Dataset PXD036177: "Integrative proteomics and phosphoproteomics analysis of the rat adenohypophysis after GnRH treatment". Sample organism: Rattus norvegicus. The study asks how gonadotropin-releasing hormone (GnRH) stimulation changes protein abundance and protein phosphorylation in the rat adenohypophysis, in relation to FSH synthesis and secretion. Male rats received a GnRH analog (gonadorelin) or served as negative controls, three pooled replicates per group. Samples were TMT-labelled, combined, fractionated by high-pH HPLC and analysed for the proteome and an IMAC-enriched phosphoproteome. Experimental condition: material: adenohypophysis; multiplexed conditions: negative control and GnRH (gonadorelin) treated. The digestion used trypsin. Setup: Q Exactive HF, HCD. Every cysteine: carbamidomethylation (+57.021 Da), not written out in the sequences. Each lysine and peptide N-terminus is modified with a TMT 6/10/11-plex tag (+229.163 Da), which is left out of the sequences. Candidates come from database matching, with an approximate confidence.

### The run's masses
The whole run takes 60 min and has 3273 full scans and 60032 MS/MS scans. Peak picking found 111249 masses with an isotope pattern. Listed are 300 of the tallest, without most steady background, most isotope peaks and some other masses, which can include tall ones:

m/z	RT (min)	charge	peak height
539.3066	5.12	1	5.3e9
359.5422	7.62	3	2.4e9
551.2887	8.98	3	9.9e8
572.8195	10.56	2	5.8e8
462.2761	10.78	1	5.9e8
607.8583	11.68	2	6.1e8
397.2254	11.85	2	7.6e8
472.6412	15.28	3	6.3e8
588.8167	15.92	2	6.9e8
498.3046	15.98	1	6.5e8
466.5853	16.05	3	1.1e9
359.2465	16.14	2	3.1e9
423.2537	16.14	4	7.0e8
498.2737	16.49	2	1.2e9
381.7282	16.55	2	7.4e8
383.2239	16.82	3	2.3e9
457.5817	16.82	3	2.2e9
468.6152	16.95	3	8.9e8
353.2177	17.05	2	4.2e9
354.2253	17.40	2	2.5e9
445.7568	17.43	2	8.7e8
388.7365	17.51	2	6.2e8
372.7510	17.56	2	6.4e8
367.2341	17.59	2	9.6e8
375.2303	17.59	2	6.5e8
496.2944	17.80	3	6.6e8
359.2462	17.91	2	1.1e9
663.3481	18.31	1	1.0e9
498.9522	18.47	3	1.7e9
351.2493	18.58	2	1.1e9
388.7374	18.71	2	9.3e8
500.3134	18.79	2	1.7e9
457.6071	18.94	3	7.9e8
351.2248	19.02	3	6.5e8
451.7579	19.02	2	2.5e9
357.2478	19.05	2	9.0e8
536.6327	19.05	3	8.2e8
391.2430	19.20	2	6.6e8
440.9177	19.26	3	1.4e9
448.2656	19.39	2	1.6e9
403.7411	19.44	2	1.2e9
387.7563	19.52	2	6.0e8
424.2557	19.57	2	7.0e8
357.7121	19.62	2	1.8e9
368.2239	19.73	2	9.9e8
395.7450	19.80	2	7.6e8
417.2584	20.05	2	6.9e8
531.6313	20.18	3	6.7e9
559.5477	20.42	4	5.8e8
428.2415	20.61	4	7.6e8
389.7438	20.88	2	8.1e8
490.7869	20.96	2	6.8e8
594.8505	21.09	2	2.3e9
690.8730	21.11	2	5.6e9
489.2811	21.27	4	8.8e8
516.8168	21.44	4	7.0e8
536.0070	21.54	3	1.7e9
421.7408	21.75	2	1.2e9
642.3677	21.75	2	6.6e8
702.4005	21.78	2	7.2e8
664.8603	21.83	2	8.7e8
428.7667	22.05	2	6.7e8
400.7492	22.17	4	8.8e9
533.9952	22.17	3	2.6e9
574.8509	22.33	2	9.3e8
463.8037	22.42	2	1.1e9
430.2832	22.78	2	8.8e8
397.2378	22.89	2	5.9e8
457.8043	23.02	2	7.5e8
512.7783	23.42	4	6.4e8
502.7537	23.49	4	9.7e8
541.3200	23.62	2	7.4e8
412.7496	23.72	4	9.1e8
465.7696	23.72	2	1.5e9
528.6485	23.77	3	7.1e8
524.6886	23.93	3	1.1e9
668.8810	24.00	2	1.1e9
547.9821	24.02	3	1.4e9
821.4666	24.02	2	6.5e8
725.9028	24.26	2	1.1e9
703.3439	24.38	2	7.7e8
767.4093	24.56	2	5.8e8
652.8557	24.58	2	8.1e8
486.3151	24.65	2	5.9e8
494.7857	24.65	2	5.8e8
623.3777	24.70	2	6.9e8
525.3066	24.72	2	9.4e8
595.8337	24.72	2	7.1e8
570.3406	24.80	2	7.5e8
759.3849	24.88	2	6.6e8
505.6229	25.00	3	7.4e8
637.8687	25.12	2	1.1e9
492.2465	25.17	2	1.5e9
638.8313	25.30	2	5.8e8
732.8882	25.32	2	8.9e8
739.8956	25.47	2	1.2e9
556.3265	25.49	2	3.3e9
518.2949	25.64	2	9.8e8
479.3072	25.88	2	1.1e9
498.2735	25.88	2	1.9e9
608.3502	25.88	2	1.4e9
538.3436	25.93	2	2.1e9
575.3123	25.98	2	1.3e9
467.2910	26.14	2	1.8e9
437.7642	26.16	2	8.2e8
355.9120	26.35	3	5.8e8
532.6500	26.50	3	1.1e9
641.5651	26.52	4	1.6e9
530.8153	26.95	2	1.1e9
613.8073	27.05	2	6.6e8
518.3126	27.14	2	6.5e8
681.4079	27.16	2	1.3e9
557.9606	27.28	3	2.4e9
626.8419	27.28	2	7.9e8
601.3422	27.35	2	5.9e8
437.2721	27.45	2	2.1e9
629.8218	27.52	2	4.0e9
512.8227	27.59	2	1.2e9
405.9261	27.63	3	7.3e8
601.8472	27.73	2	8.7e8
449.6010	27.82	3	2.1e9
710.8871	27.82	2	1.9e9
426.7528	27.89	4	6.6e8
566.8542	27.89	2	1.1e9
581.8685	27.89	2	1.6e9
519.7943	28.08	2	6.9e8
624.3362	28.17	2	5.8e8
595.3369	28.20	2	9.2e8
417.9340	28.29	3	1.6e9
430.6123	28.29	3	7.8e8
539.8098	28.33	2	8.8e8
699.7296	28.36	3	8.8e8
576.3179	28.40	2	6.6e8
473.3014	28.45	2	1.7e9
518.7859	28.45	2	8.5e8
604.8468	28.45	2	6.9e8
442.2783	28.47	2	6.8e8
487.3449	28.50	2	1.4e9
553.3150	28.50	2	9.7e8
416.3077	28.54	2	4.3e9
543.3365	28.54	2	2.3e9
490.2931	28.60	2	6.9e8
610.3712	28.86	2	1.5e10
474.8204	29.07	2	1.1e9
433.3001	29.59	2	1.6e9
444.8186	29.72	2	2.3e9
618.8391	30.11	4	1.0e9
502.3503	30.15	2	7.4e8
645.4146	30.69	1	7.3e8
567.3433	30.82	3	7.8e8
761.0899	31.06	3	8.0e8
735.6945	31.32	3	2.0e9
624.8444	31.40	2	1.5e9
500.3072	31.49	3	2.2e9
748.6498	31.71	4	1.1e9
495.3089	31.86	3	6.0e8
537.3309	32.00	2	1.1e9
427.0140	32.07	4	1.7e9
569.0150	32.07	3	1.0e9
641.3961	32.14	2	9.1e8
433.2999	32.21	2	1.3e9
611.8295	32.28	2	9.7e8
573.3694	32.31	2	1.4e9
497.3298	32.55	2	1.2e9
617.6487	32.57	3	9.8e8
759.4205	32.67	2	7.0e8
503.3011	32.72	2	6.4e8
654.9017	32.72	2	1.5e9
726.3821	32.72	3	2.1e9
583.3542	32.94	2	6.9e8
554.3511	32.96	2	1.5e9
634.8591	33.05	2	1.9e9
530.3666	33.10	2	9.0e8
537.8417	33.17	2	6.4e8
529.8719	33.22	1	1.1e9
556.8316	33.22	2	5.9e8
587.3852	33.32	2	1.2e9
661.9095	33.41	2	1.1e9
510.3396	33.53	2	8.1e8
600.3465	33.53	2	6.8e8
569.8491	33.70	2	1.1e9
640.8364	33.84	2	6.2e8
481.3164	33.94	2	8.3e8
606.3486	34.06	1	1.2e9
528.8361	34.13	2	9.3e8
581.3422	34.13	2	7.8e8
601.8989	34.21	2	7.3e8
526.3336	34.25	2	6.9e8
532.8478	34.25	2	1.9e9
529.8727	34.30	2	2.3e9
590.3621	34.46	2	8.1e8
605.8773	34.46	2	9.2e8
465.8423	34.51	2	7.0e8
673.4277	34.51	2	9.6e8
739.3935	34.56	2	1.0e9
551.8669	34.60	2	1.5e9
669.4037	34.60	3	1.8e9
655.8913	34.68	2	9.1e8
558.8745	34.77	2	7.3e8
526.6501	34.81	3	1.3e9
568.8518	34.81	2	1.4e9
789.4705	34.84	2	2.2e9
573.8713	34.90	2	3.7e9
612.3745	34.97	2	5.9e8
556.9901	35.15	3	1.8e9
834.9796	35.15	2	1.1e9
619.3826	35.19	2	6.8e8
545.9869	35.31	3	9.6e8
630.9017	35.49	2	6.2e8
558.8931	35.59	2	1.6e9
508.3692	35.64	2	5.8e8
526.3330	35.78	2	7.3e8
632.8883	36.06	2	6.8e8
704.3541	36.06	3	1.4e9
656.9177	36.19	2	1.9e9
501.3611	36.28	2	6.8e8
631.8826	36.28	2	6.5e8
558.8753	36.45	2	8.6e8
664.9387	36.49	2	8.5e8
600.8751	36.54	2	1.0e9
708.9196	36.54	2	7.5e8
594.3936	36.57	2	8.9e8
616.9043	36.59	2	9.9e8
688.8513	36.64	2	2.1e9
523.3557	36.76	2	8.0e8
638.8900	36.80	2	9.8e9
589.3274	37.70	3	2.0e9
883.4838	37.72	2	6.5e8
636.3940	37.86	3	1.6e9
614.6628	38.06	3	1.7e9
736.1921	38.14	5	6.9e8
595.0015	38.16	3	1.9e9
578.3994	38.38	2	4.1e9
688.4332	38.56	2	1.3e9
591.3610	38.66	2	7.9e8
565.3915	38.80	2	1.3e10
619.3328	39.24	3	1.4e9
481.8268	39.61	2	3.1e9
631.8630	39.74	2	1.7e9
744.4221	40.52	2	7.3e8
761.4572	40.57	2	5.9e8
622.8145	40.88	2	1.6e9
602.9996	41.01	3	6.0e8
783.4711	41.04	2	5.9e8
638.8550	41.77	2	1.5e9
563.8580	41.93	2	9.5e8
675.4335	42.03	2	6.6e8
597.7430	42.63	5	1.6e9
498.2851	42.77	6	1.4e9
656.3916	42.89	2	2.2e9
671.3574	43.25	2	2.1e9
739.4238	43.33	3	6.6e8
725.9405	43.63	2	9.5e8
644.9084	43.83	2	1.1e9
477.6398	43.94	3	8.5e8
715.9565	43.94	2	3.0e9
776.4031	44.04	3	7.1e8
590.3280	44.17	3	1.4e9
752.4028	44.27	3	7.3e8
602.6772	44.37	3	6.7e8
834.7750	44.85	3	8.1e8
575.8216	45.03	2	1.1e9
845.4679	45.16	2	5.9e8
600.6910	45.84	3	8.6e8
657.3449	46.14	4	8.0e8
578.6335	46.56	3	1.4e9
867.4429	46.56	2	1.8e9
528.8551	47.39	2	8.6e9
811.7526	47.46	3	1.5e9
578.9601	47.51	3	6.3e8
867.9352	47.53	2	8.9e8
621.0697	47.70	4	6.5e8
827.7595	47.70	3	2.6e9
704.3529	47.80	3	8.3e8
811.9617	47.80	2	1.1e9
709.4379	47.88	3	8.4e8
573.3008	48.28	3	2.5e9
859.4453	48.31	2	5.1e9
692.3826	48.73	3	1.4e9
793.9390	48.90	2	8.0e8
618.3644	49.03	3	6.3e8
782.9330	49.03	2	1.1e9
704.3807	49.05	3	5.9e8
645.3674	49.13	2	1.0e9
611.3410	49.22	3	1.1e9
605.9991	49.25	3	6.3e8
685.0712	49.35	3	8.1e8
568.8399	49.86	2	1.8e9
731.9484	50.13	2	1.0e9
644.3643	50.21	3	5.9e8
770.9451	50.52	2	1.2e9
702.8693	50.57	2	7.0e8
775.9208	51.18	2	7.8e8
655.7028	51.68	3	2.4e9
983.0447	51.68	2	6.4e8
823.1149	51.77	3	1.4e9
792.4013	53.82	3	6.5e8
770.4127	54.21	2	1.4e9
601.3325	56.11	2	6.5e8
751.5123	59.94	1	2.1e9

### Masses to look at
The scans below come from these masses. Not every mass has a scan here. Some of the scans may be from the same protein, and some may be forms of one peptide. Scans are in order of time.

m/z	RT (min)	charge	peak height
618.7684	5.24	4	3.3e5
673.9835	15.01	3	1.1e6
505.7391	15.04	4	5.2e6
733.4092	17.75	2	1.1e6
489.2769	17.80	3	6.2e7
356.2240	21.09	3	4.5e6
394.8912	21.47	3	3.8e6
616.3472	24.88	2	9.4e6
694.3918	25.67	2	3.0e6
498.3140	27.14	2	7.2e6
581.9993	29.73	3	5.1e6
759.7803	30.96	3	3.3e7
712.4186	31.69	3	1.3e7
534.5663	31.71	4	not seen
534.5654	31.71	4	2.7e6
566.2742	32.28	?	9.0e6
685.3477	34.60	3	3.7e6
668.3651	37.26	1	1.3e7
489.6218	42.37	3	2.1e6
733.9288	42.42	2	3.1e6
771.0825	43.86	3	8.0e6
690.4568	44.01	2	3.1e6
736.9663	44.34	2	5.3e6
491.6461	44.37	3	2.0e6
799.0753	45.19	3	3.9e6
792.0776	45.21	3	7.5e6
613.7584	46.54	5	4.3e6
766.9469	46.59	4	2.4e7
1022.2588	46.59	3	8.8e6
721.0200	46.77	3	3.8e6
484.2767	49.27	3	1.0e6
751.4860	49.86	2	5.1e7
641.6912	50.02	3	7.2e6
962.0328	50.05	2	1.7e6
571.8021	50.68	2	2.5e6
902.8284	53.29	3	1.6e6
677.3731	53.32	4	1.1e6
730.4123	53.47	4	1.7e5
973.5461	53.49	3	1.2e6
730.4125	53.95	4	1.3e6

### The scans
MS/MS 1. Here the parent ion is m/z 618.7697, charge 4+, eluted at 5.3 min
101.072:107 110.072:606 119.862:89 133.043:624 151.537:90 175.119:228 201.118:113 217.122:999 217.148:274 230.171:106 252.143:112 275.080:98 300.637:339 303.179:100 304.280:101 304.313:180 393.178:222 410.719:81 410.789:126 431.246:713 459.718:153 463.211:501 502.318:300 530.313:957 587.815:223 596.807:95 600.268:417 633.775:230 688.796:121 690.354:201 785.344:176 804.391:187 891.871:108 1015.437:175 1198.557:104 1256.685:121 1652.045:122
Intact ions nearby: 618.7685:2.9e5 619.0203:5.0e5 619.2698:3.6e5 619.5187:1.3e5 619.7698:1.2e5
Best match: SGGVCNNCQHNTEGQHCQR
How sure: 99%
Runners-up: n/a
Source protein: Netrin-4 (Ntn4, F1M4Q9)
What each peak is: 175.12 is y1+ | 303.18 is y2+ | 463.21 is y3+ | 600.27 is y4+ | 300.64 is y4++ | 785.34 is y6+ | 393.18 is y6++ | 1015.44 is y8+ | 633.78 is y10++ | 891.87 is y14++ | 431.25 is b3+ | 530.31 is b4+ | 690.35 is b5+ | 804.39 is b6+ | 688.80 is y11-H2O++ | 502.32 is a4+ | 275.08 is int(CN) | 101.07 is Imm-Q | 110.07 is Imm-H | 133.04 is Imm-C(cam) | 230.17 is intact tag

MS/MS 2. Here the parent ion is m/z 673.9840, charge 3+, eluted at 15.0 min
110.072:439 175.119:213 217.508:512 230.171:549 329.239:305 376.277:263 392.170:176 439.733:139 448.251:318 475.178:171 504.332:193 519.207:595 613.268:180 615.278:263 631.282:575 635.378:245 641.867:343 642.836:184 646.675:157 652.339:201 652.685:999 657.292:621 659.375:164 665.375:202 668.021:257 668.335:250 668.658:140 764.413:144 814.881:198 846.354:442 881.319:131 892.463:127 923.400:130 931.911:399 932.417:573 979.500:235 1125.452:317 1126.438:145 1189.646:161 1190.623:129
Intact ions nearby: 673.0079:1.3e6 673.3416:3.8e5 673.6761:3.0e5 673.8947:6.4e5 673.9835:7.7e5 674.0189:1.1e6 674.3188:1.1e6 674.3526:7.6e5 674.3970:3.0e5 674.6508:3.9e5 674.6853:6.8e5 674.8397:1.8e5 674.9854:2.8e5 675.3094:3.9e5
Best match: VHSGERPFACEECGR
How sure: 90%
Runners-up: n/a
Source protein: DNA-binding protein REPIN1 (Repin1, Q68H95)
What each peak is: 175.12 is y1+ | 392.17 is y3+ | 881.32 is y7+ | 1125.45 is y9+ | 846.35 is y14++ | 329.24 is b1+ | 448.25 is b6++ | 814.88 is b12++ | 923.40 is b14++ | 439.73 is b6-NH3++ | 110.07 is Imm-H | 230.17 is intact tag

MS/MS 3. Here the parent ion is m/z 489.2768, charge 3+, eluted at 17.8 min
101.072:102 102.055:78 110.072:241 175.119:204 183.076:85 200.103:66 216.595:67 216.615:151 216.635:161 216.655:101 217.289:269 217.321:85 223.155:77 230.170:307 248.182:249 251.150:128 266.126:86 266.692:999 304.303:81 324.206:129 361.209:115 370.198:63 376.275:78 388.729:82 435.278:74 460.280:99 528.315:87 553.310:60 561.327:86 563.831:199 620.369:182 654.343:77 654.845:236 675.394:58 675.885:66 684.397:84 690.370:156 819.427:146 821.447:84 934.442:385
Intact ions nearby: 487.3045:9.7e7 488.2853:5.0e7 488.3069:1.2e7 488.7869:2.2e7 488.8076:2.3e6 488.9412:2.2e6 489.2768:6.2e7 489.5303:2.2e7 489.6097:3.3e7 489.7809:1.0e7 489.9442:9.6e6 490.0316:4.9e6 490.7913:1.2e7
Best match: MVTEEDKR
How sure: 99%
Runners-up: n/a
Source protein: RNA helicase (Eif4a1, F7F7A6)
What each peak is: 175.12 is y1+ | 266.69 is y2++ | 324.21 is y3++ | 388.73 is y4++ | 553.31 is y7++ | 361.21 is b1+ | 460.28 is b2+ | 561.33 is b3+ | 690.37 is b4+ | 934.44 is b6+ | 102.06 is Imm-E | 230.17 is intact tag

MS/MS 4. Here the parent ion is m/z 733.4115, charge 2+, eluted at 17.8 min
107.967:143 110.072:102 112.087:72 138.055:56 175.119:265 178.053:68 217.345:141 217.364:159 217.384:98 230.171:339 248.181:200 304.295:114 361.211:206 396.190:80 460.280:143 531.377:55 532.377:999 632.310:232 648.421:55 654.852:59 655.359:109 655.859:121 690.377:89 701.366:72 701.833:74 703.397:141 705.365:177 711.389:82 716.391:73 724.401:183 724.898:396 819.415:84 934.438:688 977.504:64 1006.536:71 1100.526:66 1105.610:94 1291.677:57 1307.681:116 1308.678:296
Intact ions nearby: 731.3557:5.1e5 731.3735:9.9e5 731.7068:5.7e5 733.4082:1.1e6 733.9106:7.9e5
Same neutral mass as scan 3, at another charge and at about the same time. Recurring here: that scan's b1+, b2+, b4+, b6+ and y1+.
Best match: MVTEEDKR
How sure: 99%
Runners-up: n/a
Source protein: RNA helicase (Eif4a1, F7F7A6)
What each peak is: 175.12 is y1+ | 532.38 is y2+ | 1006.54 is y6+ | 1105.61 is y7+ | 361.21 is b1+ | 460.28 is b2+ | 690.38 is b4+ | 819.42 is b5+ | 934.44 is b6+ | 724.40 is prec-H2O++ | 724.90 is prec-NH3++ | 112.09 is Imm-R-NH3 | 230.17 is intact tag

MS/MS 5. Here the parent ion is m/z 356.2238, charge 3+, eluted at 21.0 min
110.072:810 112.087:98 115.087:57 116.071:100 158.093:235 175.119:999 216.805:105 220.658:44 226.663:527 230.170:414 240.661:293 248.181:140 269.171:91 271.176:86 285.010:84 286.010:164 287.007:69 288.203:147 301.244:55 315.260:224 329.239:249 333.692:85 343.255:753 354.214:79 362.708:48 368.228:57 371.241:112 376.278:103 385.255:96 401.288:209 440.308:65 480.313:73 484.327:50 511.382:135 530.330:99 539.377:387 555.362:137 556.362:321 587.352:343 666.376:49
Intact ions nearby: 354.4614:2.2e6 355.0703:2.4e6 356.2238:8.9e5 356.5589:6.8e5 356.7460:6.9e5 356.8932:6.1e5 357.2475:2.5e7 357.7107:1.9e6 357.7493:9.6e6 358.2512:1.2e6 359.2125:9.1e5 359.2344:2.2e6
Best match: LHGEIIR
How sure: 95%
Runners-up: LHGELLR - 5%
Source protein: Nesprin-2 (Syne2, A0A5P8DHK3)
What each peak is under the best match: 175.12 is y1+ | 288.20 is y2+ | 401.29 is y3+ | 530.33 is y4+ | 587.35 is y5+ | 362.71 is y6++ | 343.26 is b1+ | 480.31 is b2+ | 240.66 is b2++ | 269.17 is b3++ | 666.38 is b4+ | 333.69 is b4++ | 158.09 is y1-NH3+ | 271.18 is y2-NH3+ | 315.26 is a1+ | 110.07 is Imm-H | 112.09 is Imm-R-NH3 | 230.17 is intact tag

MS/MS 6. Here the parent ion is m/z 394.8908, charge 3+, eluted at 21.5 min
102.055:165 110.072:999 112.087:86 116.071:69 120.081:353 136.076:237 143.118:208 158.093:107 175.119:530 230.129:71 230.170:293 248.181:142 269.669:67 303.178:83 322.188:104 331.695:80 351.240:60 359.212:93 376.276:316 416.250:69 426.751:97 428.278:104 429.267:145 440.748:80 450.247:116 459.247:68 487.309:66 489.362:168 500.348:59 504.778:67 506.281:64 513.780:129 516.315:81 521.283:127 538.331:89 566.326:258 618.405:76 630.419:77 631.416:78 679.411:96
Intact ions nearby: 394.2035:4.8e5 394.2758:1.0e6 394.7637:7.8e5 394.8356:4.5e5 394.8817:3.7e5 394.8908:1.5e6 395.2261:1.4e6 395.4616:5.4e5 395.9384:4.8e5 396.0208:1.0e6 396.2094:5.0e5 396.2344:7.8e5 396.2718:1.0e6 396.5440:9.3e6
Best match: RFEAFQR
How sure: 98%
Runners-up: n/a
Source protein: Nesprin-2 (Syne2, A0A5P8DHK3)
What each peak is: 175.12 is y1+ | 303.18 is y2+ | 450.25 is y3+ | 521.28 is y4+ | 331.70 is b3++ | 440.75 is b5++ | 504.78 is b6++ | 158.09 is y1-NH3+ | 516.32 is b2-NH3+ | 102.06 is Imm-E | 112.09 is Imm-R-NH3 | 120.08 is Imm-F | 230.17 is intact tag

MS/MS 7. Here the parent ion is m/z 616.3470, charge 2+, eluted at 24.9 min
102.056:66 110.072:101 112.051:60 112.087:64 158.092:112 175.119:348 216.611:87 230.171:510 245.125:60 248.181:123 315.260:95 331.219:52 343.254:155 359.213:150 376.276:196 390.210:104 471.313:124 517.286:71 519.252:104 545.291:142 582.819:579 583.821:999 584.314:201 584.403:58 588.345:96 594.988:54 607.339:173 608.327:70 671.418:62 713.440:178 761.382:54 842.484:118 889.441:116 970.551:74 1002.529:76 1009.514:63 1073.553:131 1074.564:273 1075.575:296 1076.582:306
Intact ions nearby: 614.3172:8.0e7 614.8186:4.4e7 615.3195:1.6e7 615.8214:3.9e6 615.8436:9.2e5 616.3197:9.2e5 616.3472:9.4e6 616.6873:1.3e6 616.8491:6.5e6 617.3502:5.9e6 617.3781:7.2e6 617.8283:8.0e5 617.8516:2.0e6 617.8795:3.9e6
Best match: LQLEEQSR
How sure: 99%
Runners-up: n/a
Source protein: Nesprin-2 (Syne2, A0A5P8DHK3)
What each peak is: 175.12 is y1+ | 390.21 is y3+ | 519.25 is y4+ | 761.38 is y6+ | 889.44 is y7+ | 343.25 is b1+ | 471.31 is b2+ | 584.40 is b3+ | 713.44 is b4+ | 842.48 is b5+ | 970.55 is b6+ | 158.09 is y1-NH3+ | 245.13 is y2-NH3+ | 315.26 is a1+ | 607.34 is prec-H2O++ | 102.06 is Imm-E | 112.09 is Imm-R-NH3 | 230.17 is intact tag

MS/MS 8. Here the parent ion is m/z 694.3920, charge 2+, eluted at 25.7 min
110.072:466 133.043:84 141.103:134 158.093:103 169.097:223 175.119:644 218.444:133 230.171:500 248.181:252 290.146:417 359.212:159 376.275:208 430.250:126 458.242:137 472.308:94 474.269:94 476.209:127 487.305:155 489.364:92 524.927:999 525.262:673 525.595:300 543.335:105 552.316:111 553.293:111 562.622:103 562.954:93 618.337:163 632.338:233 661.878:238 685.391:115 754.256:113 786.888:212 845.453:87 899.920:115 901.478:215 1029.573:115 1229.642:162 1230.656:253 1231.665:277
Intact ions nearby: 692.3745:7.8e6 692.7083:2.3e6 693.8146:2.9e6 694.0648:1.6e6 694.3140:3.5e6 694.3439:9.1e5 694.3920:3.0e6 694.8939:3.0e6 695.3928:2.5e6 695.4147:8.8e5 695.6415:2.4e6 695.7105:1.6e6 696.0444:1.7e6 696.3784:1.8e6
Best match: EAIQTEIQAR
How sure: 99%
Runners-up: n/a
Source protein: Nesprin-2 (Syne2, A0A5P8DHK3)
What each peak is: 175.12 is y1+ | 487.31 is y4+ | 845.45 is y7+ | 1029.57 is y9+ | 359.21 is b1+ | 430.25 is b2+ | 543.34 is b3+ | 901.48 is b6+ | 158.09 is y1-NH3+ | 685.39 is prec-H2O++ | 230.17 is intact tag

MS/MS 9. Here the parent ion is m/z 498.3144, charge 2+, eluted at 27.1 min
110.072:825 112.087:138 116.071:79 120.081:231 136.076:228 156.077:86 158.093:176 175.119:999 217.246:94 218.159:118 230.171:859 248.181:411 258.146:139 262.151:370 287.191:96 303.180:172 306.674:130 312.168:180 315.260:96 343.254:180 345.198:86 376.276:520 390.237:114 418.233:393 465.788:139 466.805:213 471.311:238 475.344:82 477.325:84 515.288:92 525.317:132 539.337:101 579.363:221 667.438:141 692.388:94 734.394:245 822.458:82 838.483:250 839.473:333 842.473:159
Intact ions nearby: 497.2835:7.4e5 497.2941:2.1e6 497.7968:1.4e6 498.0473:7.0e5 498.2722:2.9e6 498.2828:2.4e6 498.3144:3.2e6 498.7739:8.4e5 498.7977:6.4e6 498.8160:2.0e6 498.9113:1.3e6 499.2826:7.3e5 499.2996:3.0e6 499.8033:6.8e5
Best match: AGIPVPGR
How sure: 90%
Runners-up: n/a
Source protein: Zinc finger, ZZ-type containing 3 (Zzz3, M0R9X4)
What each peak is: 175.12 is y1+ | 525.32 is y5+ | 471.31 is b3+ | 667.44 is b5+ | 158.09 is y1-NH3+ | 312.17 is y3-NH3+ | 112.09 is Imm-R-NH3 | 230.17 is intact tag

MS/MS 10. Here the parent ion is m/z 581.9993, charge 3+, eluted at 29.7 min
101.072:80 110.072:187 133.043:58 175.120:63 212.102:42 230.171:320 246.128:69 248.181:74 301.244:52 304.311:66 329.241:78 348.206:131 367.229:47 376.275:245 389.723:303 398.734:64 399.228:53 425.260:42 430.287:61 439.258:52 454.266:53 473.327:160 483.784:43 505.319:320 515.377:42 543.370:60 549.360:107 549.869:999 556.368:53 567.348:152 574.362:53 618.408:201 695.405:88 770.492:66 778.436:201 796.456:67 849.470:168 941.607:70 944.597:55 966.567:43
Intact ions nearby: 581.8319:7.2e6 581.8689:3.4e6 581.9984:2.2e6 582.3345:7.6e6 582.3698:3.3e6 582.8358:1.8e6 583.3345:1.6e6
Best match: HSLQTVACLEK
How sure: 99%
Runners-up: n/a
Source protein: Nesprin-2 (Syne2, A0A5P8DHK3)
What each peak is: 376.28 is y1+ | 505.32 is y2+ | 618.41 is y3+ | 778.44 is y4+ | 389.72 is y4++ | 849.47 is y5+ | 367.23 is b1+ | 454.27 is b2+ | 567.35 is b3+ | 695.41 is b4+ | 348.21 is b4++ | 796.46 is b5+ | 398.73 is b5++ | 966.57 is b7+ | 483.78 is b7++ | 439.26 is b6-H2O++ | 101.07 is Imm-Q | 110.07 is Imm-H | 133.04 is Imm-C(cam) | 230.17 is intact tag

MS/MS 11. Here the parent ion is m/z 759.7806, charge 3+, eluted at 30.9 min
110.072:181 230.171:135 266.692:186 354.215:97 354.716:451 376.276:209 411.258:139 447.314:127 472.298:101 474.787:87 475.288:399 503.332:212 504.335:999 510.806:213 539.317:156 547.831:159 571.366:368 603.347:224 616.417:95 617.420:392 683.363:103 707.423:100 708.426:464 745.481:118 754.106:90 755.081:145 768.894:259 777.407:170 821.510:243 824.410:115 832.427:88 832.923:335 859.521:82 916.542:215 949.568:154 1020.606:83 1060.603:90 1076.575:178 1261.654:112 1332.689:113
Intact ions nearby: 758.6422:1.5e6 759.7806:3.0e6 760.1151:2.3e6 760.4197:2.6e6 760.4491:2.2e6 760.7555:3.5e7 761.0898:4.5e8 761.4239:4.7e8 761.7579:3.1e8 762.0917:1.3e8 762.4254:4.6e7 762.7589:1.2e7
Best match: KGVAINMVTEEDKR
How sure: 60%
Runners-up: something else - 40%
Source protein: RNA helicase (Eif4a1, F7F7A6), if the peptide is right
What each peak is: 266.69 is y2++ | 1332.69 is y9-H2O+ | 754.11 is prec-NH3+++ | 230.17 is intact tag

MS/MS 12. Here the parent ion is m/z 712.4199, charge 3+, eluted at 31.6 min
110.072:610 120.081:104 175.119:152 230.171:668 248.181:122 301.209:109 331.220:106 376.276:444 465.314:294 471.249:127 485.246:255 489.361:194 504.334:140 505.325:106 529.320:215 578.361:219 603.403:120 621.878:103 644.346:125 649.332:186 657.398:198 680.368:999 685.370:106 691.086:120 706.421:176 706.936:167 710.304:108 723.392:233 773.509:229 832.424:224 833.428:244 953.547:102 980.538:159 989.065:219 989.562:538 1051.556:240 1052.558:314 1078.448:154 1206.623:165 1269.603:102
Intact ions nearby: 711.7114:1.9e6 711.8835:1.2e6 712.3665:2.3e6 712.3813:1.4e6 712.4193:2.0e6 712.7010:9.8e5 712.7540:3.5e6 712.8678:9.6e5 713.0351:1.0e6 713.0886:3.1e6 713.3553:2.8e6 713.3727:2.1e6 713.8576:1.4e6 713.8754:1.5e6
Best match: TLQKPESAVSMEK
How sure: 99%
Runners-up: n/a
Source protein: Nesprin-2 (Syne2, A0A5P8DHK3)
What each peak is: 376.28 is y1+ | 505.33 is y2+ | 723.39 is y4+ | 980.54 is y7+ | 1206.62 is y9+ | 331.22 is b1+ | 465.31 is b4++ | 578.36 is b6++ | 621.88 is b7++ | 657.40 is b8++ | 706.94 is b9++ | 706.42 is prec-H2O+++ | 230.17 is intact tag

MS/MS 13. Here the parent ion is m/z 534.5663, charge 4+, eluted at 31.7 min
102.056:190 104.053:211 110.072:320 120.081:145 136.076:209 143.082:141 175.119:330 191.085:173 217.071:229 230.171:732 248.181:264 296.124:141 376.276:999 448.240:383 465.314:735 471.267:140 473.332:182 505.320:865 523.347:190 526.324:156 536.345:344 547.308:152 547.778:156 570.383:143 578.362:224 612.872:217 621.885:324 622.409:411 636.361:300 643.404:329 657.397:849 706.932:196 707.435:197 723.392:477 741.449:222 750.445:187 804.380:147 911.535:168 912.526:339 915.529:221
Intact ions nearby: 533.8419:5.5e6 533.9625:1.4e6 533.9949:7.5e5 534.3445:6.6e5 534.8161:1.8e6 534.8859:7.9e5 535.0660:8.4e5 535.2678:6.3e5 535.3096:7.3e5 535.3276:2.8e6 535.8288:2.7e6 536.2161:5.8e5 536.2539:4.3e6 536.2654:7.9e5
The same neutral mass as scan 12, in a different charge state and at about the same time. The peaks in common include scan 12's b4++, b6++, b8++, b9++, y1+, y2+ and y4+.
Best match: TLQKPESAVSMEK
How sure: 99%
Runners-up: n/a
Source protein: Nesprin-2 (Syne2, A0A5P8DHK3)
What each peak is: 376.28 is y1+ | 505.32 is y2+ | 636.36 is y3+ | 723.39 is y4+ | 465.31 is b4++ | 578.36 is b6++ | 657.40 is b8++ | 706.93 is b9++ | 750.45 is b10++ | 612.87 is b7-H2O++ | 741.45 is b10-H2O++ | 102.06 is Imm-E | 104.05 is Imm-M | 230.17 is intact tag | 707.44 is b9++ 13C

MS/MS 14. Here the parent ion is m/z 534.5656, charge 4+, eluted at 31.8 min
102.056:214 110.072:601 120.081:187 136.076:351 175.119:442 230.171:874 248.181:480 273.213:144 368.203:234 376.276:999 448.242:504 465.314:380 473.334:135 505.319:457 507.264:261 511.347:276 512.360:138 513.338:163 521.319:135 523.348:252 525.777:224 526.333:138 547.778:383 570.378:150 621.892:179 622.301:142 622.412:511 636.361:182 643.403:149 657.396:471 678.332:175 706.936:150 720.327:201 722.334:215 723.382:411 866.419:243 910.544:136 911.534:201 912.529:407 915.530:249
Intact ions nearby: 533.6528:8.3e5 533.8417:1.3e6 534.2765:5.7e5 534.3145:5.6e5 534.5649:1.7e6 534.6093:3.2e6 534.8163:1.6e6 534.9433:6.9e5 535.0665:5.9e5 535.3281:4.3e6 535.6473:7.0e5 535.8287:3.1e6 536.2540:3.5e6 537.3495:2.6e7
The same precursor as scan 13 and at about the same time. Shared peaks include scan 13's b4++, b8++, b9++, y1+, y2+ and y3+.
Best match: TLQKPESAVSMEK
How sure: 99%
Runners-up: n/a
Source protein: Nesprin-2 (Syne2, A0A5P8DHK3)
What each peak is: 376.28 is y1+ | 505.32 is y2+ | 636.36 is y3+ | 465.31 is b4++ | 657.40 is b8++ | 706.94 is b9++ | 102.06 is Imm-E | 230.17 is intact tag

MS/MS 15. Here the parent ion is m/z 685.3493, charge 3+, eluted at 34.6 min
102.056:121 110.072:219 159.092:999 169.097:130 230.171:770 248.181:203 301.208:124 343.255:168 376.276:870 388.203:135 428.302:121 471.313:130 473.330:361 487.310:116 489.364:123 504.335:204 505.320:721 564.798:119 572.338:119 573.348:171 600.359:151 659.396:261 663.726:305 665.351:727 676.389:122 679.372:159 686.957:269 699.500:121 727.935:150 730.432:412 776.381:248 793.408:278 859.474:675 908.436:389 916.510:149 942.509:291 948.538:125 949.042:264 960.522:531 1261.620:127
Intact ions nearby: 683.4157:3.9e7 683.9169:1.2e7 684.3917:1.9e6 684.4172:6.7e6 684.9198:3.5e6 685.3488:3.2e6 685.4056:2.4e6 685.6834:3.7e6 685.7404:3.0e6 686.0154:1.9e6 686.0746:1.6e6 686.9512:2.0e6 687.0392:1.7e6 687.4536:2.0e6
Best match: LQSTAETWDQCEK
How sure: 99%
Runners-up: n/a
Source protein: Nesprin-2 (Syne2, A0A5P8DHK3)
What each peak is: 376.28 is y1+ | 505.32 is y2+ | 665.35 is y3+ | 793.41 is y4+ | 908.44 is y5+ | 343.26 is b1+ | 471.31 is b2+ | 659.40 is b4+ | 730.43 is b5+ | 859.47 is b6+ | 960.52 is b7+ | 1261.62 is b9+ | 487.31 is y2-H2O+ | 776.38 is y4-NH3+ | 388.20 is y4-H2O++ | 942.51 is b7-H2O+ | 102.06 is Imm-E | 159.09 is Imm-W | 230.17 is intact tag

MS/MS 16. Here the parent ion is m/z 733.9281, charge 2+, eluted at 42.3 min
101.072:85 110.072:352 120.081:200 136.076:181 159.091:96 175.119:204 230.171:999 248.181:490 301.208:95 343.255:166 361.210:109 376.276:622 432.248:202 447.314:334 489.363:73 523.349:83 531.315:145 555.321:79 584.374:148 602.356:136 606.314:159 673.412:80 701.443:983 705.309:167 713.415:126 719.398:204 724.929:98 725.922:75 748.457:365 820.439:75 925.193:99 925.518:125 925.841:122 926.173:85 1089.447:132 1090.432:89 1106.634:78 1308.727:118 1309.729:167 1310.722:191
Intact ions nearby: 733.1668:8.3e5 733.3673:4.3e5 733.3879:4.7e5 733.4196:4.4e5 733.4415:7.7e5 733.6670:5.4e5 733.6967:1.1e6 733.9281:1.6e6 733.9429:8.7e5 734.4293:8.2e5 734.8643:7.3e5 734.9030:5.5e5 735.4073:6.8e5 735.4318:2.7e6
Best match: MASSLPQFK
How sure: 99%
Runners-up: n/a
Source protein: Nesprin-2 (Syne2, A0A5P8DHK3)
What each peak is: 376.28 is y1+ | 523.35 is y2+ | 748.46 is y4+ | 1106.63 is y8+ | 361.21 is b1+ | 432.25 is b2+ | 606.31 is b4+ | 719.40 is b5+ | 724.93 is prec-H2O++ | 101.07 is Imm-Q | 120.08 is Imm-F | 230.17 is intact tag

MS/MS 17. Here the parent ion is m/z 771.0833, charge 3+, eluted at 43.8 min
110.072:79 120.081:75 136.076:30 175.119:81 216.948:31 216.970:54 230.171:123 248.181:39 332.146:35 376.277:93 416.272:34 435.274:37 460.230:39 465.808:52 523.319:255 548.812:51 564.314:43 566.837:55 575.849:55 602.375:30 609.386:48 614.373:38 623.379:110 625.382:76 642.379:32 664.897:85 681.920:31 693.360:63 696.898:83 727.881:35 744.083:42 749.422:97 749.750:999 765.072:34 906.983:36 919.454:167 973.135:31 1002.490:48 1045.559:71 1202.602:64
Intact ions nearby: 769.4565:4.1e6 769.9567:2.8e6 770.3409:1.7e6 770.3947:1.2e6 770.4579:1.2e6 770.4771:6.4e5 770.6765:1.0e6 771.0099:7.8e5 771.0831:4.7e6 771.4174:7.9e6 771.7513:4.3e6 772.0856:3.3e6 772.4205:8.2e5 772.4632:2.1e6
Best match: LKTEDSLM[Oxidation]PEEEFLR
How sure: 99%
Runners-up: n/a
Source protein: Splicing factor 3A subunit 1 (Sf3a1, D3ZQM0)
What each peak is: 175.12 is y1+ | 435.27 is y3+ | 564.31 is y4+ | 693.36 is y5+ | 919.45 is y7+ | 460.23 is y7++ | 465.81 is b4++ | 523.32 is b5++ | 566.84 is b6++ | 623.38 is b7++ | 696.90 is b8++ | 1002.49 is y8-CH4SO+ | 1202.60 is y10-CH4SO+ | 614.37 is b7-H2O++ | 749.75 is prec-CH4SO+++ | 765.07 is prec-H2O+++ | 120.08 is Imm-F | 230.17 is intact tag

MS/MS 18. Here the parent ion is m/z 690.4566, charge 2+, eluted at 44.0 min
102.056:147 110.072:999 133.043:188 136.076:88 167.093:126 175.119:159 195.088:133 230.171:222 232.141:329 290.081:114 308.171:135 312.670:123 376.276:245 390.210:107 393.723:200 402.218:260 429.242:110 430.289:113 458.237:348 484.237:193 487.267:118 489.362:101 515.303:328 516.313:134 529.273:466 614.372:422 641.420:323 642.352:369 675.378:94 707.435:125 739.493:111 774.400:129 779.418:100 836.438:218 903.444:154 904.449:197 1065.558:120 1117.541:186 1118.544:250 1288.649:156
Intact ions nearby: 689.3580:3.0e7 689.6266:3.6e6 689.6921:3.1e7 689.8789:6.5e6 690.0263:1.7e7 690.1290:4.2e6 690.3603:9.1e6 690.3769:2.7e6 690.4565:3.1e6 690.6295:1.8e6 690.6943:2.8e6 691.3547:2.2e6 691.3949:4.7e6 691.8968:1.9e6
Best match: SLPLVPPAK
How sure: 40%
Runners-up: something else - 60%
Source protein: Nesprin-2 (Syne2, A0A5P8DHK3), if the peptide is right
What each peak is: 376.28 is y1+ | 641.42 is y4+ | 430.29 is b2+ | 739.49 is b5+ | 230.17 is intact tag
Probable second peptide in the scan: GDLVCEVDLGHLAPEGR/3 at m/z 689.36, with 175.12 is y1+ | 232.14 is y2+ | 402.22 is b2+ | 458.24 is y4+ | 515.30 is b3+ | 529.27 is y5+ | 614.37 is b4+ | 774.40 is b5+ | 779.42 is y7+ | 836.44 is y8+ | 903.44 is b6+ | 1117.54 is b8+

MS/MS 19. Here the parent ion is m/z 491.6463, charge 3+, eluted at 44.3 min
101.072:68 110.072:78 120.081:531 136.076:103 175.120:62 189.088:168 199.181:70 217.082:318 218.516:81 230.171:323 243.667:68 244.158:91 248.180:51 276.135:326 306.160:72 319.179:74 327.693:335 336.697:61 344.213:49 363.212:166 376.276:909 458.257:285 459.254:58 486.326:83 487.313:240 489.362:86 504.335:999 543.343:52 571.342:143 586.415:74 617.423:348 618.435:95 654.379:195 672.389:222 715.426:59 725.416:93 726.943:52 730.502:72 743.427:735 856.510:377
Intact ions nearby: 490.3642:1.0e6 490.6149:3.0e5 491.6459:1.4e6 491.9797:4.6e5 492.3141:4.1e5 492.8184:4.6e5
Best match: NNLTALIQK
How sure: 99%
Runners-up: n/a
Source protein: Nesprin-2 (Syne2, A0A5P8DHK3)
What each peak is: 376.28 is y1+ | 504.34 is y2+ | 617.42 is y3+ | 730.50 is y4+ | 344.21 is b1+ | 458.26 is b2+ | 571.34 is b3+ | 672.39 is b4+ | 743.43 is b5+ | 856.51 is b6+ | 486.33 is y2-H2O+ | 487.31 is y2-NH3+ | 244.16 is y2-NH3++ | 654.38 is b4-H2O+ | 725.42 is b5-H2O+ | 543.34 is a3+ | 715.43 is a5+ | 101.07 is Imm-Q | 230.17 is intact tag

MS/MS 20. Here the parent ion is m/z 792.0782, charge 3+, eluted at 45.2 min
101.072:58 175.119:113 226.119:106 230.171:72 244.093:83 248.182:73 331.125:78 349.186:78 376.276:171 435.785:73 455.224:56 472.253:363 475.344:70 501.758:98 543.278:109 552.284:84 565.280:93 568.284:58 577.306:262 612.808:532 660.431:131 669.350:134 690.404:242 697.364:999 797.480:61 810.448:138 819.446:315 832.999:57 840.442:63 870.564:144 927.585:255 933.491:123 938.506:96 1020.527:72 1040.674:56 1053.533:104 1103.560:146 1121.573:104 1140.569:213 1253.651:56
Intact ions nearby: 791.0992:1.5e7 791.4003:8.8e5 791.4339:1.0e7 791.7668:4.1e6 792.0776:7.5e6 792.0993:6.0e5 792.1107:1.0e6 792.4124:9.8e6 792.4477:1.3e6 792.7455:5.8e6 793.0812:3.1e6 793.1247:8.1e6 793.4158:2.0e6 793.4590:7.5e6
Best match: EAFLENSTLSDQLPQPAER
How sure: 99%
Runners-up: n/a
Source protein: Nesprin-2 (Syne2, A0A5P8DHK3)
What each peak is: 175.12 is y1+ | 472.25 is y4+ | 697.36 is y6+ | 349.19 is y6++ | 810.45 is y7+ | 938.51 is y8+ | 1053.53 is y9+ | 1140.57 is y10+ | 1253.65 is y11+ | 690.40 is b4+ | 819.45 is b5+ | 933.49 is b6+ | 1020.53 is b7+ | 1121.57 is b8+ | 455.22 is y4-NH3+ | 1103.56 is b8-H2O+ | 226.12 is int(PQ) | 244.09 is int(EN) | 331.13 is int(ENS) | 101.07 is Imm-Q | 230.17 is intact tag

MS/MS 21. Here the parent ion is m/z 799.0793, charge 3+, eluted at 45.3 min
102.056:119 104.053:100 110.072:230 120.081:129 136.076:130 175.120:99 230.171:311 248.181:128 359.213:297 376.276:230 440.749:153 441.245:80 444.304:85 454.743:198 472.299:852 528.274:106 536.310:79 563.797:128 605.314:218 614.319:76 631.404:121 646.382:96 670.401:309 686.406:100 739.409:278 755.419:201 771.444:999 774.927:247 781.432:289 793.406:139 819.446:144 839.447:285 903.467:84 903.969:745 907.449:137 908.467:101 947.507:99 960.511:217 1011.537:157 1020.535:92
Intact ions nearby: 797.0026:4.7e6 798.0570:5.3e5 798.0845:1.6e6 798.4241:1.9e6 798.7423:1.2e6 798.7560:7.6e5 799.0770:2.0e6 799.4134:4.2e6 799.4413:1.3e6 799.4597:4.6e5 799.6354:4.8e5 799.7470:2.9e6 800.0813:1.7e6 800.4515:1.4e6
Best match: NALQDHFATFLNEQCK as its M+1 isotope
How sure: 70%
Runners-up: something else - 30%
Source protein: Nesprin-2 (Syne2, A0A5P8DHK3), if the peptide is right
What each peak is: 376.28 is y1+ | 536.31 is y2+ | 793.41 is y4+ | 907.45 is y5+ | 1020.54 is y6+ | 454.74 is b6++ | 528.27 is b7++ | 563.80 is b8++ | 614.32 is b9++ | 605.31 is b9-H2O++ | 102.06 is Imm-E | 110.07 is Imm-H | 120.08 is Imm-F | 230.17 is intact tag

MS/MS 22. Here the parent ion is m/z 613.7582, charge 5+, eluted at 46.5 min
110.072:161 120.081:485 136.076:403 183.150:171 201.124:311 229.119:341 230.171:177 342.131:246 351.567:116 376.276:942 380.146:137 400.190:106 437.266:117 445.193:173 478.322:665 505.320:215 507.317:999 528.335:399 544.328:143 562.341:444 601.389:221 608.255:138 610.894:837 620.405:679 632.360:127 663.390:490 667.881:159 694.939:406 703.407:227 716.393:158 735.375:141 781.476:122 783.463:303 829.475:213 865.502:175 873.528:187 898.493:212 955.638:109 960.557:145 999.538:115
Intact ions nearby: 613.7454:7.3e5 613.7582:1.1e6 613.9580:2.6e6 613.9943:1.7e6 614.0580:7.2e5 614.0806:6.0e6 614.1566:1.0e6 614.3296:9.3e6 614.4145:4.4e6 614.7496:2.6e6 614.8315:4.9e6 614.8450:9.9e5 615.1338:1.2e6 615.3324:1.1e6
Best match: ASKPLPPAPAPDEYLVSPITGEK
How sure: 90%
Runners-up: n/a
Source protein: Splicing factor 3A subunit 1 (Sf3a1, D3ZQM0)
What each peak is: 376.28 is y1+ | 505.32 is y2+ | 562.34 is y3+ | 663.39 is y4+ | 873.53 is y6+ | 437.27 is y6++ | 960.56 is y7+ | 955.64 is b5+ | 478.32 is b5++ | 610.89 is b8++ | 694.94 is b10++ | 865.50 is b13++ | 544.33 is y3-H2O+ | 342.13 is int(PDE) | 136.08 is Imm-Y | 230.17 is intact tag

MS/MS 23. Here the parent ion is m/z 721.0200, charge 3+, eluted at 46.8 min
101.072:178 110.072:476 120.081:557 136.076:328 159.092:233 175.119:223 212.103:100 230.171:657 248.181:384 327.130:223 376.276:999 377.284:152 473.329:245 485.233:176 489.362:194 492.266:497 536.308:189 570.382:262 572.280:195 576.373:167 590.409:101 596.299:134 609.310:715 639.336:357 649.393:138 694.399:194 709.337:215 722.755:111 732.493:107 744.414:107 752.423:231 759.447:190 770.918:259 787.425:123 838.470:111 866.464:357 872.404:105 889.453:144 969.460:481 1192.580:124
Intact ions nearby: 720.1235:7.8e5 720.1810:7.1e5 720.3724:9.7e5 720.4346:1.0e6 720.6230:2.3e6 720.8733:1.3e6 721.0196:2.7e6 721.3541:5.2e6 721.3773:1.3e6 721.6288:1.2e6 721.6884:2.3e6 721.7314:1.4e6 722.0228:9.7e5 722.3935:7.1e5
Best match: FN[Deamidated]FLNPNDPYHAYYR
How sure: 98%
Runners-up: n/a
Source protein: Splicing factor 3A subunit 1 (Sf3a1, D3ZQM0)
What each peak is: 175.12 is y1+ | 572.28 is y4+ | 709.34 is y5+ | 872.40 is y6+ | 969.46 is y7+ | 485.23 is y7++ | 492.27 is b2+ | 639.34 is b3+ | 752.42 is b4+ | 866.46 is b5+ | 1192.58 is b8+ | 838.47 is a5+ | 212.10 is int(NP) | 327.13 is int(PND) | 110.07 is Imm-H | 120.08 is Imm-F | 136.08 is Imm-Y | 230.17 is intact tag

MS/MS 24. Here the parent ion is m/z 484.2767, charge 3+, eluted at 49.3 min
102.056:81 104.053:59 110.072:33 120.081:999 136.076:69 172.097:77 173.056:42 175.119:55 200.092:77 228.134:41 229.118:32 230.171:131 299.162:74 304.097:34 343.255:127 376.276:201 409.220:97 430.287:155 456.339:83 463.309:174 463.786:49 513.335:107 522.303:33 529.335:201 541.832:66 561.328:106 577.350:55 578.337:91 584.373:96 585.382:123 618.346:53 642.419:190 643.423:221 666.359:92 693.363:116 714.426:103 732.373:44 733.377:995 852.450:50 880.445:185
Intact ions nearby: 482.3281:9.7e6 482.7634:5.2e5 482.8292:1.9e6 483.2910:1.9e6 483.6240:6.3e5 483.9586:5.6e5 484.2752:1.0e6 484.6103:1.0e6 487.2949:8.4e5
Best match: LLEEAGSLFSR
How sure: 99%
Runners-up: n/a
Source protein: Spectrin repeat containing, nuclear envelope family member 3 (Syne3, A0ABK0KWW8)
What each peak is: 175.12 is y1+ | 409.22 is y3+ | 522.30 is y4+ | 666.36 is y6+ | 343.26 is b1+ | 456.34 is b2+ | 585.38 is b3+ | 714.43 is b4+ | 102.06 is Imm-E | 120.08 is Imm-F | 230.17 is intact tag

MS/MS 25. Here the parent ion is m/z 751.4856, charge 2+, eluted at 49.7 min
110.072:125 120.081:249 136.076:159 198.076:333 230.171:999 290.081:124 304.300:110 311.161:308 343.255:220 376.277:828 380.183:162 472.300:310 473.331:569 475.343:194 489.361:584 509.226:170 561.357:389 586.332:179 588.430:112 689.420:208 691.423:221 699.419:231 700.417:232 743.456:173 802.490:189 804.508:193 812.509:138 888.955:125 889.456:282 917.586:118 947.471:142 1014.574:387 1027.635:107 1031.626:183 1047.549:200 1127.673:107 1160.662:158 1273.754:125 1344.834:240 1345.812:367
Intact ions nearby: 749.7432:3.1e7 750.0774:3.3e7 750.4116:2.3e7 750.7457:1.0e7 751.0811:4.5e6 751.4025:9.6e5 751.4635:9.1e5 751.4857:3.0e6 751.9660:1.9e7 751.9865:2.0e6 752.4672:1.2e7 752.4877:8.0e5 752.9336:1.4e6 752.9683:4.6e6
Best match: ELIDTILVK
How sure: 95%
Runners-up: n/a
Source protein: RING-type E3 ubiquitin transferase (Birc2, A0A9K3Y7W9)
What each peak is: 376.28 is y1+ | 475.34 is y2+ | 588.43 is y3+ | 917.59 is y6+ | 472.30 is b2+ | 700.42 is b4+ | 1027.64 is b7+ | 230.17 is intact tag

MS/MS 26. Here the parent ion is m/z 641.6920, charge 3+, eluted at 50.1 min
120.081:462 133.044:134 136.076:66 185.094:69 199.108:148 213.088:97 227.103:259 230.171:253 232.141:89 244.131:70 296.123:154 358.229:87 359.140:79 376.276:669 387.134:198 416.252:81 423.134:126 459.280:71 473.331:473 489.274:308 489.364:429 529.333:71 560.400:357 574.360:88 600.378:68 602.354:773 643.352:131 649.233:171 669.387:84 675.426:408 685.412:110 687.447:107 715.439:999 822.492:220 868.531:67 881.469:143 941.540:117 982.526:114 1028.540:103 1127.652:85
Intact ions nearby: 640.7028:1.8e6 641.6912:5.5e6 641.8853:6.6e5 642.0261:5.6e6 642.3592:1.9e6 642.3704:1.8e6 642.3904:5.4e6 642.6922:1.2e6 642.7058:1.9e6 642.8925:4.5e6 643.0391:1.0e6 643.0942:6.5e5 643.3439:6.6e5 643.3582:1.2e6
Best match: GAMLLPECFDALK
How sure: 99%
Runners-up: n/a
Source protein: Nesprin-2 (Syne2, A0A5P8DHK3)
What each peak is: 376.28 is y1+ | 489.36 is y2+ | 560.40 is y3+ | 675.43 is y4+ | 822.49 is y5+ | 982.53 is y6+ | 358.23 is b2+ | 489.27 is b3+ | 602.35 is b4+ | 715.44 is b5+ | 941.54 is b7+ | 574.36 is a4+ | 687.45 is a5+ | 199.11 is int(PE-CO) | 227.10 is int(PE) | 387.13 is int(PEC) | 423.13 is int(CFD) | 649.23 is int(PECFD) | 120.08 is Imm-F | 133.04 is Imm-C(cam) | 230.17 is intact tag

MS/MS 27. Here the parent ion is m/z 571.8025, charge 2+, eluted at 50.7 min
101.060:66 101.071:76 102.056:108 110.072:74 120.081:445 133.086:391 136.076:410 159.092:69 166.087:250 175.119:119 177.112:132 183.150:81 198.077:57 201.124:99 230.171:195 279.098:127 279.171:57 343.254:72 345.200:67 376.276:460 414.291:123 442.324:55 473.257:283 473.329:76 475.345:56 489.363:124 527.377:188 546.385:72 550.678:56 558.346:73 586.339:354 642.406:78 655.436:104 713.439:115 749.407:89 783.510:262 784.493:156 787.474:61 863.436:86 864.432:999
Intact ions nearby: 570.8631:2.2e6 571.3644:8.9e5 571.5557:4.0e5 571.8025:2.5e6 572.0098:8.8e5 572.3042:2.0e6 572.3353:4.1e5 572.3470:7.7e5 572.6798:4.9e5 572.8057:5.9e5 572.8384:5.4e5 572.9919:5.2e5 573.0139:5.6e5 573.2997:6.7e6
Best match: DQIYDIF
How sure: 98%
Runners-up: n/a
Source protein: RNA helicase (Eif4a1, F7F7A6)
What each peak is: 166.09 is y1+ | 279.17 is y2+ | 345.20 is b1+ | 473.26 is b2+ | 586.34 is b3+ | 749.41 is b4+ | 864.43 is b5+ | 558.35 is a3+ | 279.10 is int(YD) | 101.07 is Imm-Q | 120.08 is Imm-F | 136.08 is Imm-Y | 230.17 is intact tag

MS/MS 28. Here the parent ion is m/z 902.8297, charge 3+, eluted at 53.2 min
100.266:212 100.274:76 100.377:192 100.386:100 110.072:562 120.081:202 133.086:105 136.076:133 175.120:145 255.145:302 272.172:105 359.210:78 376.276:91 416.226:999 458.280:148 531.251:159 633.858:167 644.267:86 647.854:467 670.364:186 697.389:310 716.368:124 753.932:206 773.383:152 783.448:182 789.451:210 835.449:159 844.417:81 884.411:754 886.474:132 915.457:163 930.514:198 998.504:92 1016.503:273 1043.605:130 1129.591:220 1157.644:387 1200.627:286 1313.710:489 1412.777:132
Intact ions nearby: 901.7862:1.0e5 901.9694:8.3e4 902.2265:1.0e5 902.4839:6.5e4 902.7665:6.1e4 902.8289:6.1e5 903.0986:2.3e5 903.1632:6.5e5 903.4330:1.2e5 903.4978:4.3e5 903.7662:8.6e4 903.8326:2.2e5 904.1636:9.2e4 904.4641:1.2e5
Best match: EVPDLFLNHVLALTAQSPDIER
How sure: 99%
Runners-up: n/a
Source protein: Nesprin-2 (Syne2, A0A5P8DHK3)
What each peak is: 175.12 is y1+ | 844.42 is y7+ | 915.46 is y8+ | 1016.50 is y9+ | 1129.59 is y10+ | 1200.63 is y11+ | 1313.71 is y12+ | 1412.78 is y13+ | 359.21 is b1+ | 458.28 is b2+ | 670.36 is b4+ | 783.45 is b5+ | 930.51 is b6+ | 1043.61 is b7+ | 1157.64 is b8+ | 647.85 is b9++ | 697.39 is b10++ | 753.93 is b11++ | 789.45 is b12++ | 110.07 is Imm-H | 120.08 is Imm-F

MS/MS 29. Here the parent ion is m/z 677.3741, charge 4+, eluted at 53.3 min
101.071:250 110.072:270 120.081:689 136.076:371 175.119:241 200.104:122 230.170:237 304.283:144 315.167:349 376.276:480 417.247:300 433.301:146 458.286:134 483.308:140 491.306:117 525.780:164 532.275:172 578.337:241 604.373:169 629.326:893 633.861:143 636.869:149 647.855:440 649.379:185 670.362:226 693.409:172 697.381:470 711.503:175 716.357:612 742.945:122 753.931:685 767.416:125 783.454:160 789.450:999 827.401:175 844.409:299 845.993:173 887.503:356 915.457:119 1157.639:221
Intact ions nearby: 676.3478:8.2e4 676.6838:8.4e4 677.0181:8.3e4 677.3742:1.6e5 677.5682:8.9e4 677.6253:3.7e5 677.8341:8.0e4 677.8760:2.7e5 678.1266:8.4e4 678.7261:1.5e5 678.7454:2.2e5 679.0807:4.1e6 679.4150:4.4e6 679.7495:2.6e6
Same neutral mass as scan 28, at another charge and at about the same time. The peaks in common include scan 28's b8+, b9++, b10++, b11++, b12++, y1+, y7+ and y8+.
Best match: EVPDLFLNHVLALTAQSPDIER
How sure: 99%
Runners-up: n/a
Source protein: Nesprin-2 (Syne2, A0A5P8DHK3)
What each peak is: 175.12 is y1+ | 417.25 is y3+ | 532.28 is y4+ | 629.33 is y5+ | 315.17 is y5++ | 716.36 is y6+ | 844.41 is y7+ | 915.46 is y8+ | 458.29 is b2+ | 670.36 is b4+ | 783.45 is b5+ | 1157.64 is b8+ | 647.86 is b9++ | 697.38 is b10++ | 753.93 is b11++ | 789.45 is b12++ | 845.99 is b13++ | 827.40 is y7-NH3+ | 887.50 is b14-H2O++ | 200.10 is int(AQ) | 101.07 is Imm-Q | 110.07 is Imm-H | 120.08 is Imm-F | 230.17 is intact tag

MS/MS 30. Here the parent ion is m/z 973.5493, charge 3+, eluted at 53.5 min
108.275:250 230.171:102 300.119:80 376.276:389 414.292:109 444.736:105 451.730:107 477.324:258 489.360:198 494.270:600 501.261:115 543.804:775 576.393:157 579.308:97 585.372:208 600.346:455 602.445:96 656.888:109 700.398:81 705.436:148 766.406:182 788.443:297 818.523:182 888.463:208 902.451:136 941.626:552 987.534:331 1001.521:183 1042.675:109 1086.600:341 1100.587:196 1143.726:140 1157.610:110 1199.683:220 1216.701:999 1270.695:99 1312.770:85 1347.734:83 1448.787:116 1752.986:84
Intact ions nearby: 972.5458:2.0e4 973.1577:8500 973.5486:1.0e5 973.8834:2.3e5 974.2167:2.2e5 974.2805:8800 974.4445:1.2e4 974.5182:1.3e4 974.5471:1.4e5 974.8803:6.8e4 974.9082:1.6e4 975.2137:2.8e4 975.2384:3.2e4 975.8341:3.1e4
Best match: LN[Deamidated]SNTQVVLLSATMPSDVLEVTK
How sure: 50%
Runners-up: LNSN[Deamidated]TQVVLLSATMPSDVLEVTK - 40%; LNSNTQ[Deamidated]VVLLSATMPSDVLEVTK - 5%
Source protein: RNA helicase (Eif4a1, F7F7A6)
What each peak is under the best match: 376.28 is y1+ | 477.32 is y2+ | 576.39 is y3+ | 705.44 is y4+ | 818.52 is y5+ | 1216.70 is y9+ | 1347.73 is y10+ | 1448.79 is y11+ | 888.46 is b6+ | 987.53 is b7+ | 1086.60 is b8+ | 1199.68 is b9+ | 1312.77 is b10+ | 600.35 is y9-NH3++ | 300.12 is int(PSD) | 230.17 is intact tag

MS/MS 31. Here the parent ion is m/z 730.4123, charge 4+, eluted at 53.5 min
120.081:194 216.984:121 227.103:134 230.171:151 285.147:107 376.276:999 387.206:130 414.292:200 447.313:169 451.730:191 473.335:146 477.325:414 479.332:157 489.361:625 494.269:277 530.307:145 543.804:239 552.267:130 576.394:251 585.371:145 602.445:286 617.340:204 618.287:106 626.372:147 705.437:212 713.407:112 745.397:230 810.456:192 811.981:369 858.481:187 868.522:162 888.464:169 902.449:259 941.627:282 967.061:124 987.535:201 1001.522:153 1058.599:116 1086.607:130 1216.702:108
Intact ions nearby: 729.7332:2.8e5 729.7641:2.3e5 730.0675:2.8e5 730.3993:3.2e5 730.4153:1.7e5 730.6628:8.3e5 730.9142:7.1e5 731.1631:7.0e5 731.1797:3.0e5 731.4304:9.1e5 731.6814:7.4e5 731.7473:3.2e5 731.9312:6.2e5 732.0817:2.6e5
Best match: LNSN[Deamidated]TQVVLLSATMPSDVLEVTK
How sure: 40%
Runners-up: LN[Deamidated]SNTQVVLLSATMPSDVLEVTK - 35%; LNSNTQ[Deamidated]VVLLSATMPSDVLEVTK - 10%; something else - 15%
Source protein: RNA helicase (Eif4a1, F7F7A6)
What each peak is under the best match: 376.28 is y1+ | 477.33 is y2+ | 576.39 is y3+ | 705.44 is y4+ | 1216.70 is y9+ | 888.46 is b6+ | 987.54 is b7+ | 1086.61 is b8+ | 230.17 is intact tag

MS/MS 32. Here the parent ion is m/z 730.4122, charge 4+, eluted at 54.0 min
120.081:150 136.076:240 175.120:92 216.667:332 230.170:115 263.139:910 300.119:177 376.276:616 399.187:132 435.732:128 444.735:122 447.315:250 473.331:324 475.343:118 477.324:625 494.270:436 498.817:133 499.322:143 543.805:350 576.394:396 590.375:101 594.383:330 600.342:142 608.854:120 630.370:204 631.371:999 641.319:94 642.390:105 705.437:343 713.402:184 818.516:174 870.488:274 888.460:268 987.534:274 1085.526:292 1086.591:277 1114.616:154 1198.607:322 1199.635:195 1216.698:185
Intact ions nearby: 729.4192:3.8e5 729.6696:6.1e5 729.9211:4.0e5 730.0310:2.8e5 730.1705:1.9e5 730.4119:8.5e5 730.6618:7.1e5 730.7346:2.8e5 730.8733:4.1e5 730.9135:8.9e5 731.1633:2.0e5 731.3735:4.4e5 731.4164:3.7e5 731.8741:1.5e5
Best match: LNSN[Deamidated]TQVVLLSATMPSDVLEVTK
How sure: 40%
Runners-up: LN[Deamidated]SNTQVVLLSATMPSDVLEVTK - 40%; LNSNTQ[Deamidated]VVLLSATMPSDVLEVTK - 10%; something else - 10%
Source protein: RNA helicase (Eif4a1, F7F7A6)
What each peak is under the best match: 376.28 is y1+ | 477.32 is y2+ | 576.39 is y3+ | 705.44 is y4+ | 818.52 is y5+ | 1216.70 is y9+ | 608.85 is y9++ | 888.46 is b6+ | 987.53 is b7+ | 1086.59 is b8+ | 600.34 is y9-NH3++ | 300.12 is int(PSD) | 399.19 is int(PSDV) | 641.32 is int(PSDVLE) | 230.17 is intact tag

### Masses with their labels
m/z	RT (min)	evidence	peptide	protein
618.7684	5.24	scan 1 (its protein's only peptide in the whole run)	SGGVCNNCQHNTEGQHCQR	Ntn4 (rests on one peptide)
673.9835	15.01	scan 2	VHSGERPFACEECGR	Repin1
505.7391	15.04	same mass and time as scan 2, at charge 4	VHSGERPFACEECGR	Repin1
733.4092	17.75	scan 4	MVTEEDKR	Eif4a1
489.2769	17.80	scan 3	MVTEEDKR	Eif4a1
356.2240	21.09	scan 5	LHGEIIR	Syne2
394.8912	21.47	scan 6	RFEAFQR	Syne2
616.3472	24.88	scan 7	LQLEEQSR	Syne2
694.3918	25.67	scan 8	EAIQTEIQAR	Syne2
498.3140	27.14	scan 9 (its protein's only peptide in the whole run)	AGIPVPGR	Zzz3 (rests on one peptide)
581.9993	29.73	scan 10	HSLQTVACLEK	Syne2
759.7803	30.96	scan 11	KGVAINMVTEEDKR (uncertain)	Eif4a1, if the peptide is right
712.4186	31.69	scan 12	TLQKPESAVSMEK	Syne2
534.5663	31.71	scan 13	TLQKPESAVSMEK	Syne2
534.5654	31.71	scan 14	TLQKPESAVSMEK	Syne2
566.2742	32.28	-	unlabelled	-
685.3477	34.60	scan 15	LQSTAETWDQCEK	Syne2
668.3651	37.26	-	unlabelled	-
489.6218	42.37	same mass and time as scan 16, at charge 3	MASSLPQFK	Syne2
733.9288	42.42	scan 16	MASSLPQFK	Syne2
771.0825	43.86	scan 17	LKTEDSLM[Oxidation]PEEEFLR	Sf3a1
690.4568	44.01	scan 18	SLPLVPPAK (only a guess)	Syne2, if the peptide is right
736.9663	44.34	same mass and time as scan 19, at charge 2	NNLTALIQK	Syne2
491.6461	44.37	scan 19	NNLTALIQK	Syne2
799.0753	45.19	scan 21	NALQDHFATFLNEQCK as its M+1 isotope (uncertain)	Syne2, if the peptide is right
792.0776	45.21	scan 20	EAFLENSTLSDQLPQPAER	Syne2
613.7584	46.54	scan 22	ASKPLPPAPAPDEYLVSPITGEK	Sf3a1
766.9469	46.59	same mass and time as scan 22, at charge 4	ASKPLPPAPAPDEYLVSPITGEK	Sf3a1
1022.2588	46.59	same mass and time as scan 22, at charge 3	ASKPLPPAPAPDEYLVSPITGEK	Sf3a1
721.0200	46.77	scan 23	FN[Deamidated]FLNPNDPYHAYYR	Sf3a1
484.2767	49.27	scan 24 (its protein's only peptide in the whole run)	LLEEAGSLFSR	Syne3 (rests on one peptide)
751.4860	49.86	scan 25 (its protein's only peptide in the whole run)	ELIDTILVK	Birc2 (rests on one peptide)
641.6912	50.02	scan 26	GAMLLPECFDALK	Syne2
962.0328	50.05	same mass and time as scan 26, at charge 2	GAMLLPECFDALK	Syne2
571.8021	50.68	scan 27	DQIYDIF	Eif4a1
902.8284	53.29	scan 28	EVPDLFLNHVLALTAQSPDIER	Syne2
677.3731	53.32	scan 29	EVPDLFLNHVLALTAQSPDIER	Syne2
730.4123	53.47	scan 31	LNSN[Deamidated]TQVVLLSATMPSDVLEVTK (site uncertain)	Eif4a1
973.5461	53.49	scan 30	LN[Deamidated]SNTQVVLLSATMPSDVLEVTK (site uncertain)	Eif4a1
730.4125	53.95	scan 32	LNSN[Deamidated]TQVVLLSATMPSDVLEVTK (site uncertain)	Eif4a1

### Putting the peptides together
- Scans 3, 4, 27, 30, 31 and 32: 3 peptides of RNA helicase (Eif4a1, F7F7A6). These scans cover residues 199-205, 208-230 and 380-387 of its 411 residues. Scan 11 may belong here too.
- Scans 5, 6, 7, 8, 10, 12, 13, 14, 15, 16, 19, 20, 26, 28 and 29: 12 peptides of Nesprin-2 (Syne2, A0A5P8DHK3). These scans cover residues 913-920, 1495-1503, 1550-1558, 3101-3107, 3580-3589, 4596-4608, 5192-5204, 5441-5459, 5470-5480, 5526-5547, 5802-5814 and 6175-6181 of its 6876 residues. Scans 18 and 21 may belong here too.
- Scans 17, 22 and 23: 3 peptides of Splicing factor 3A subunit 1 (Sf3a1, D3ZQM0). These scans cover residues 81-95, 395-417 and 683-697 of its 791 residues.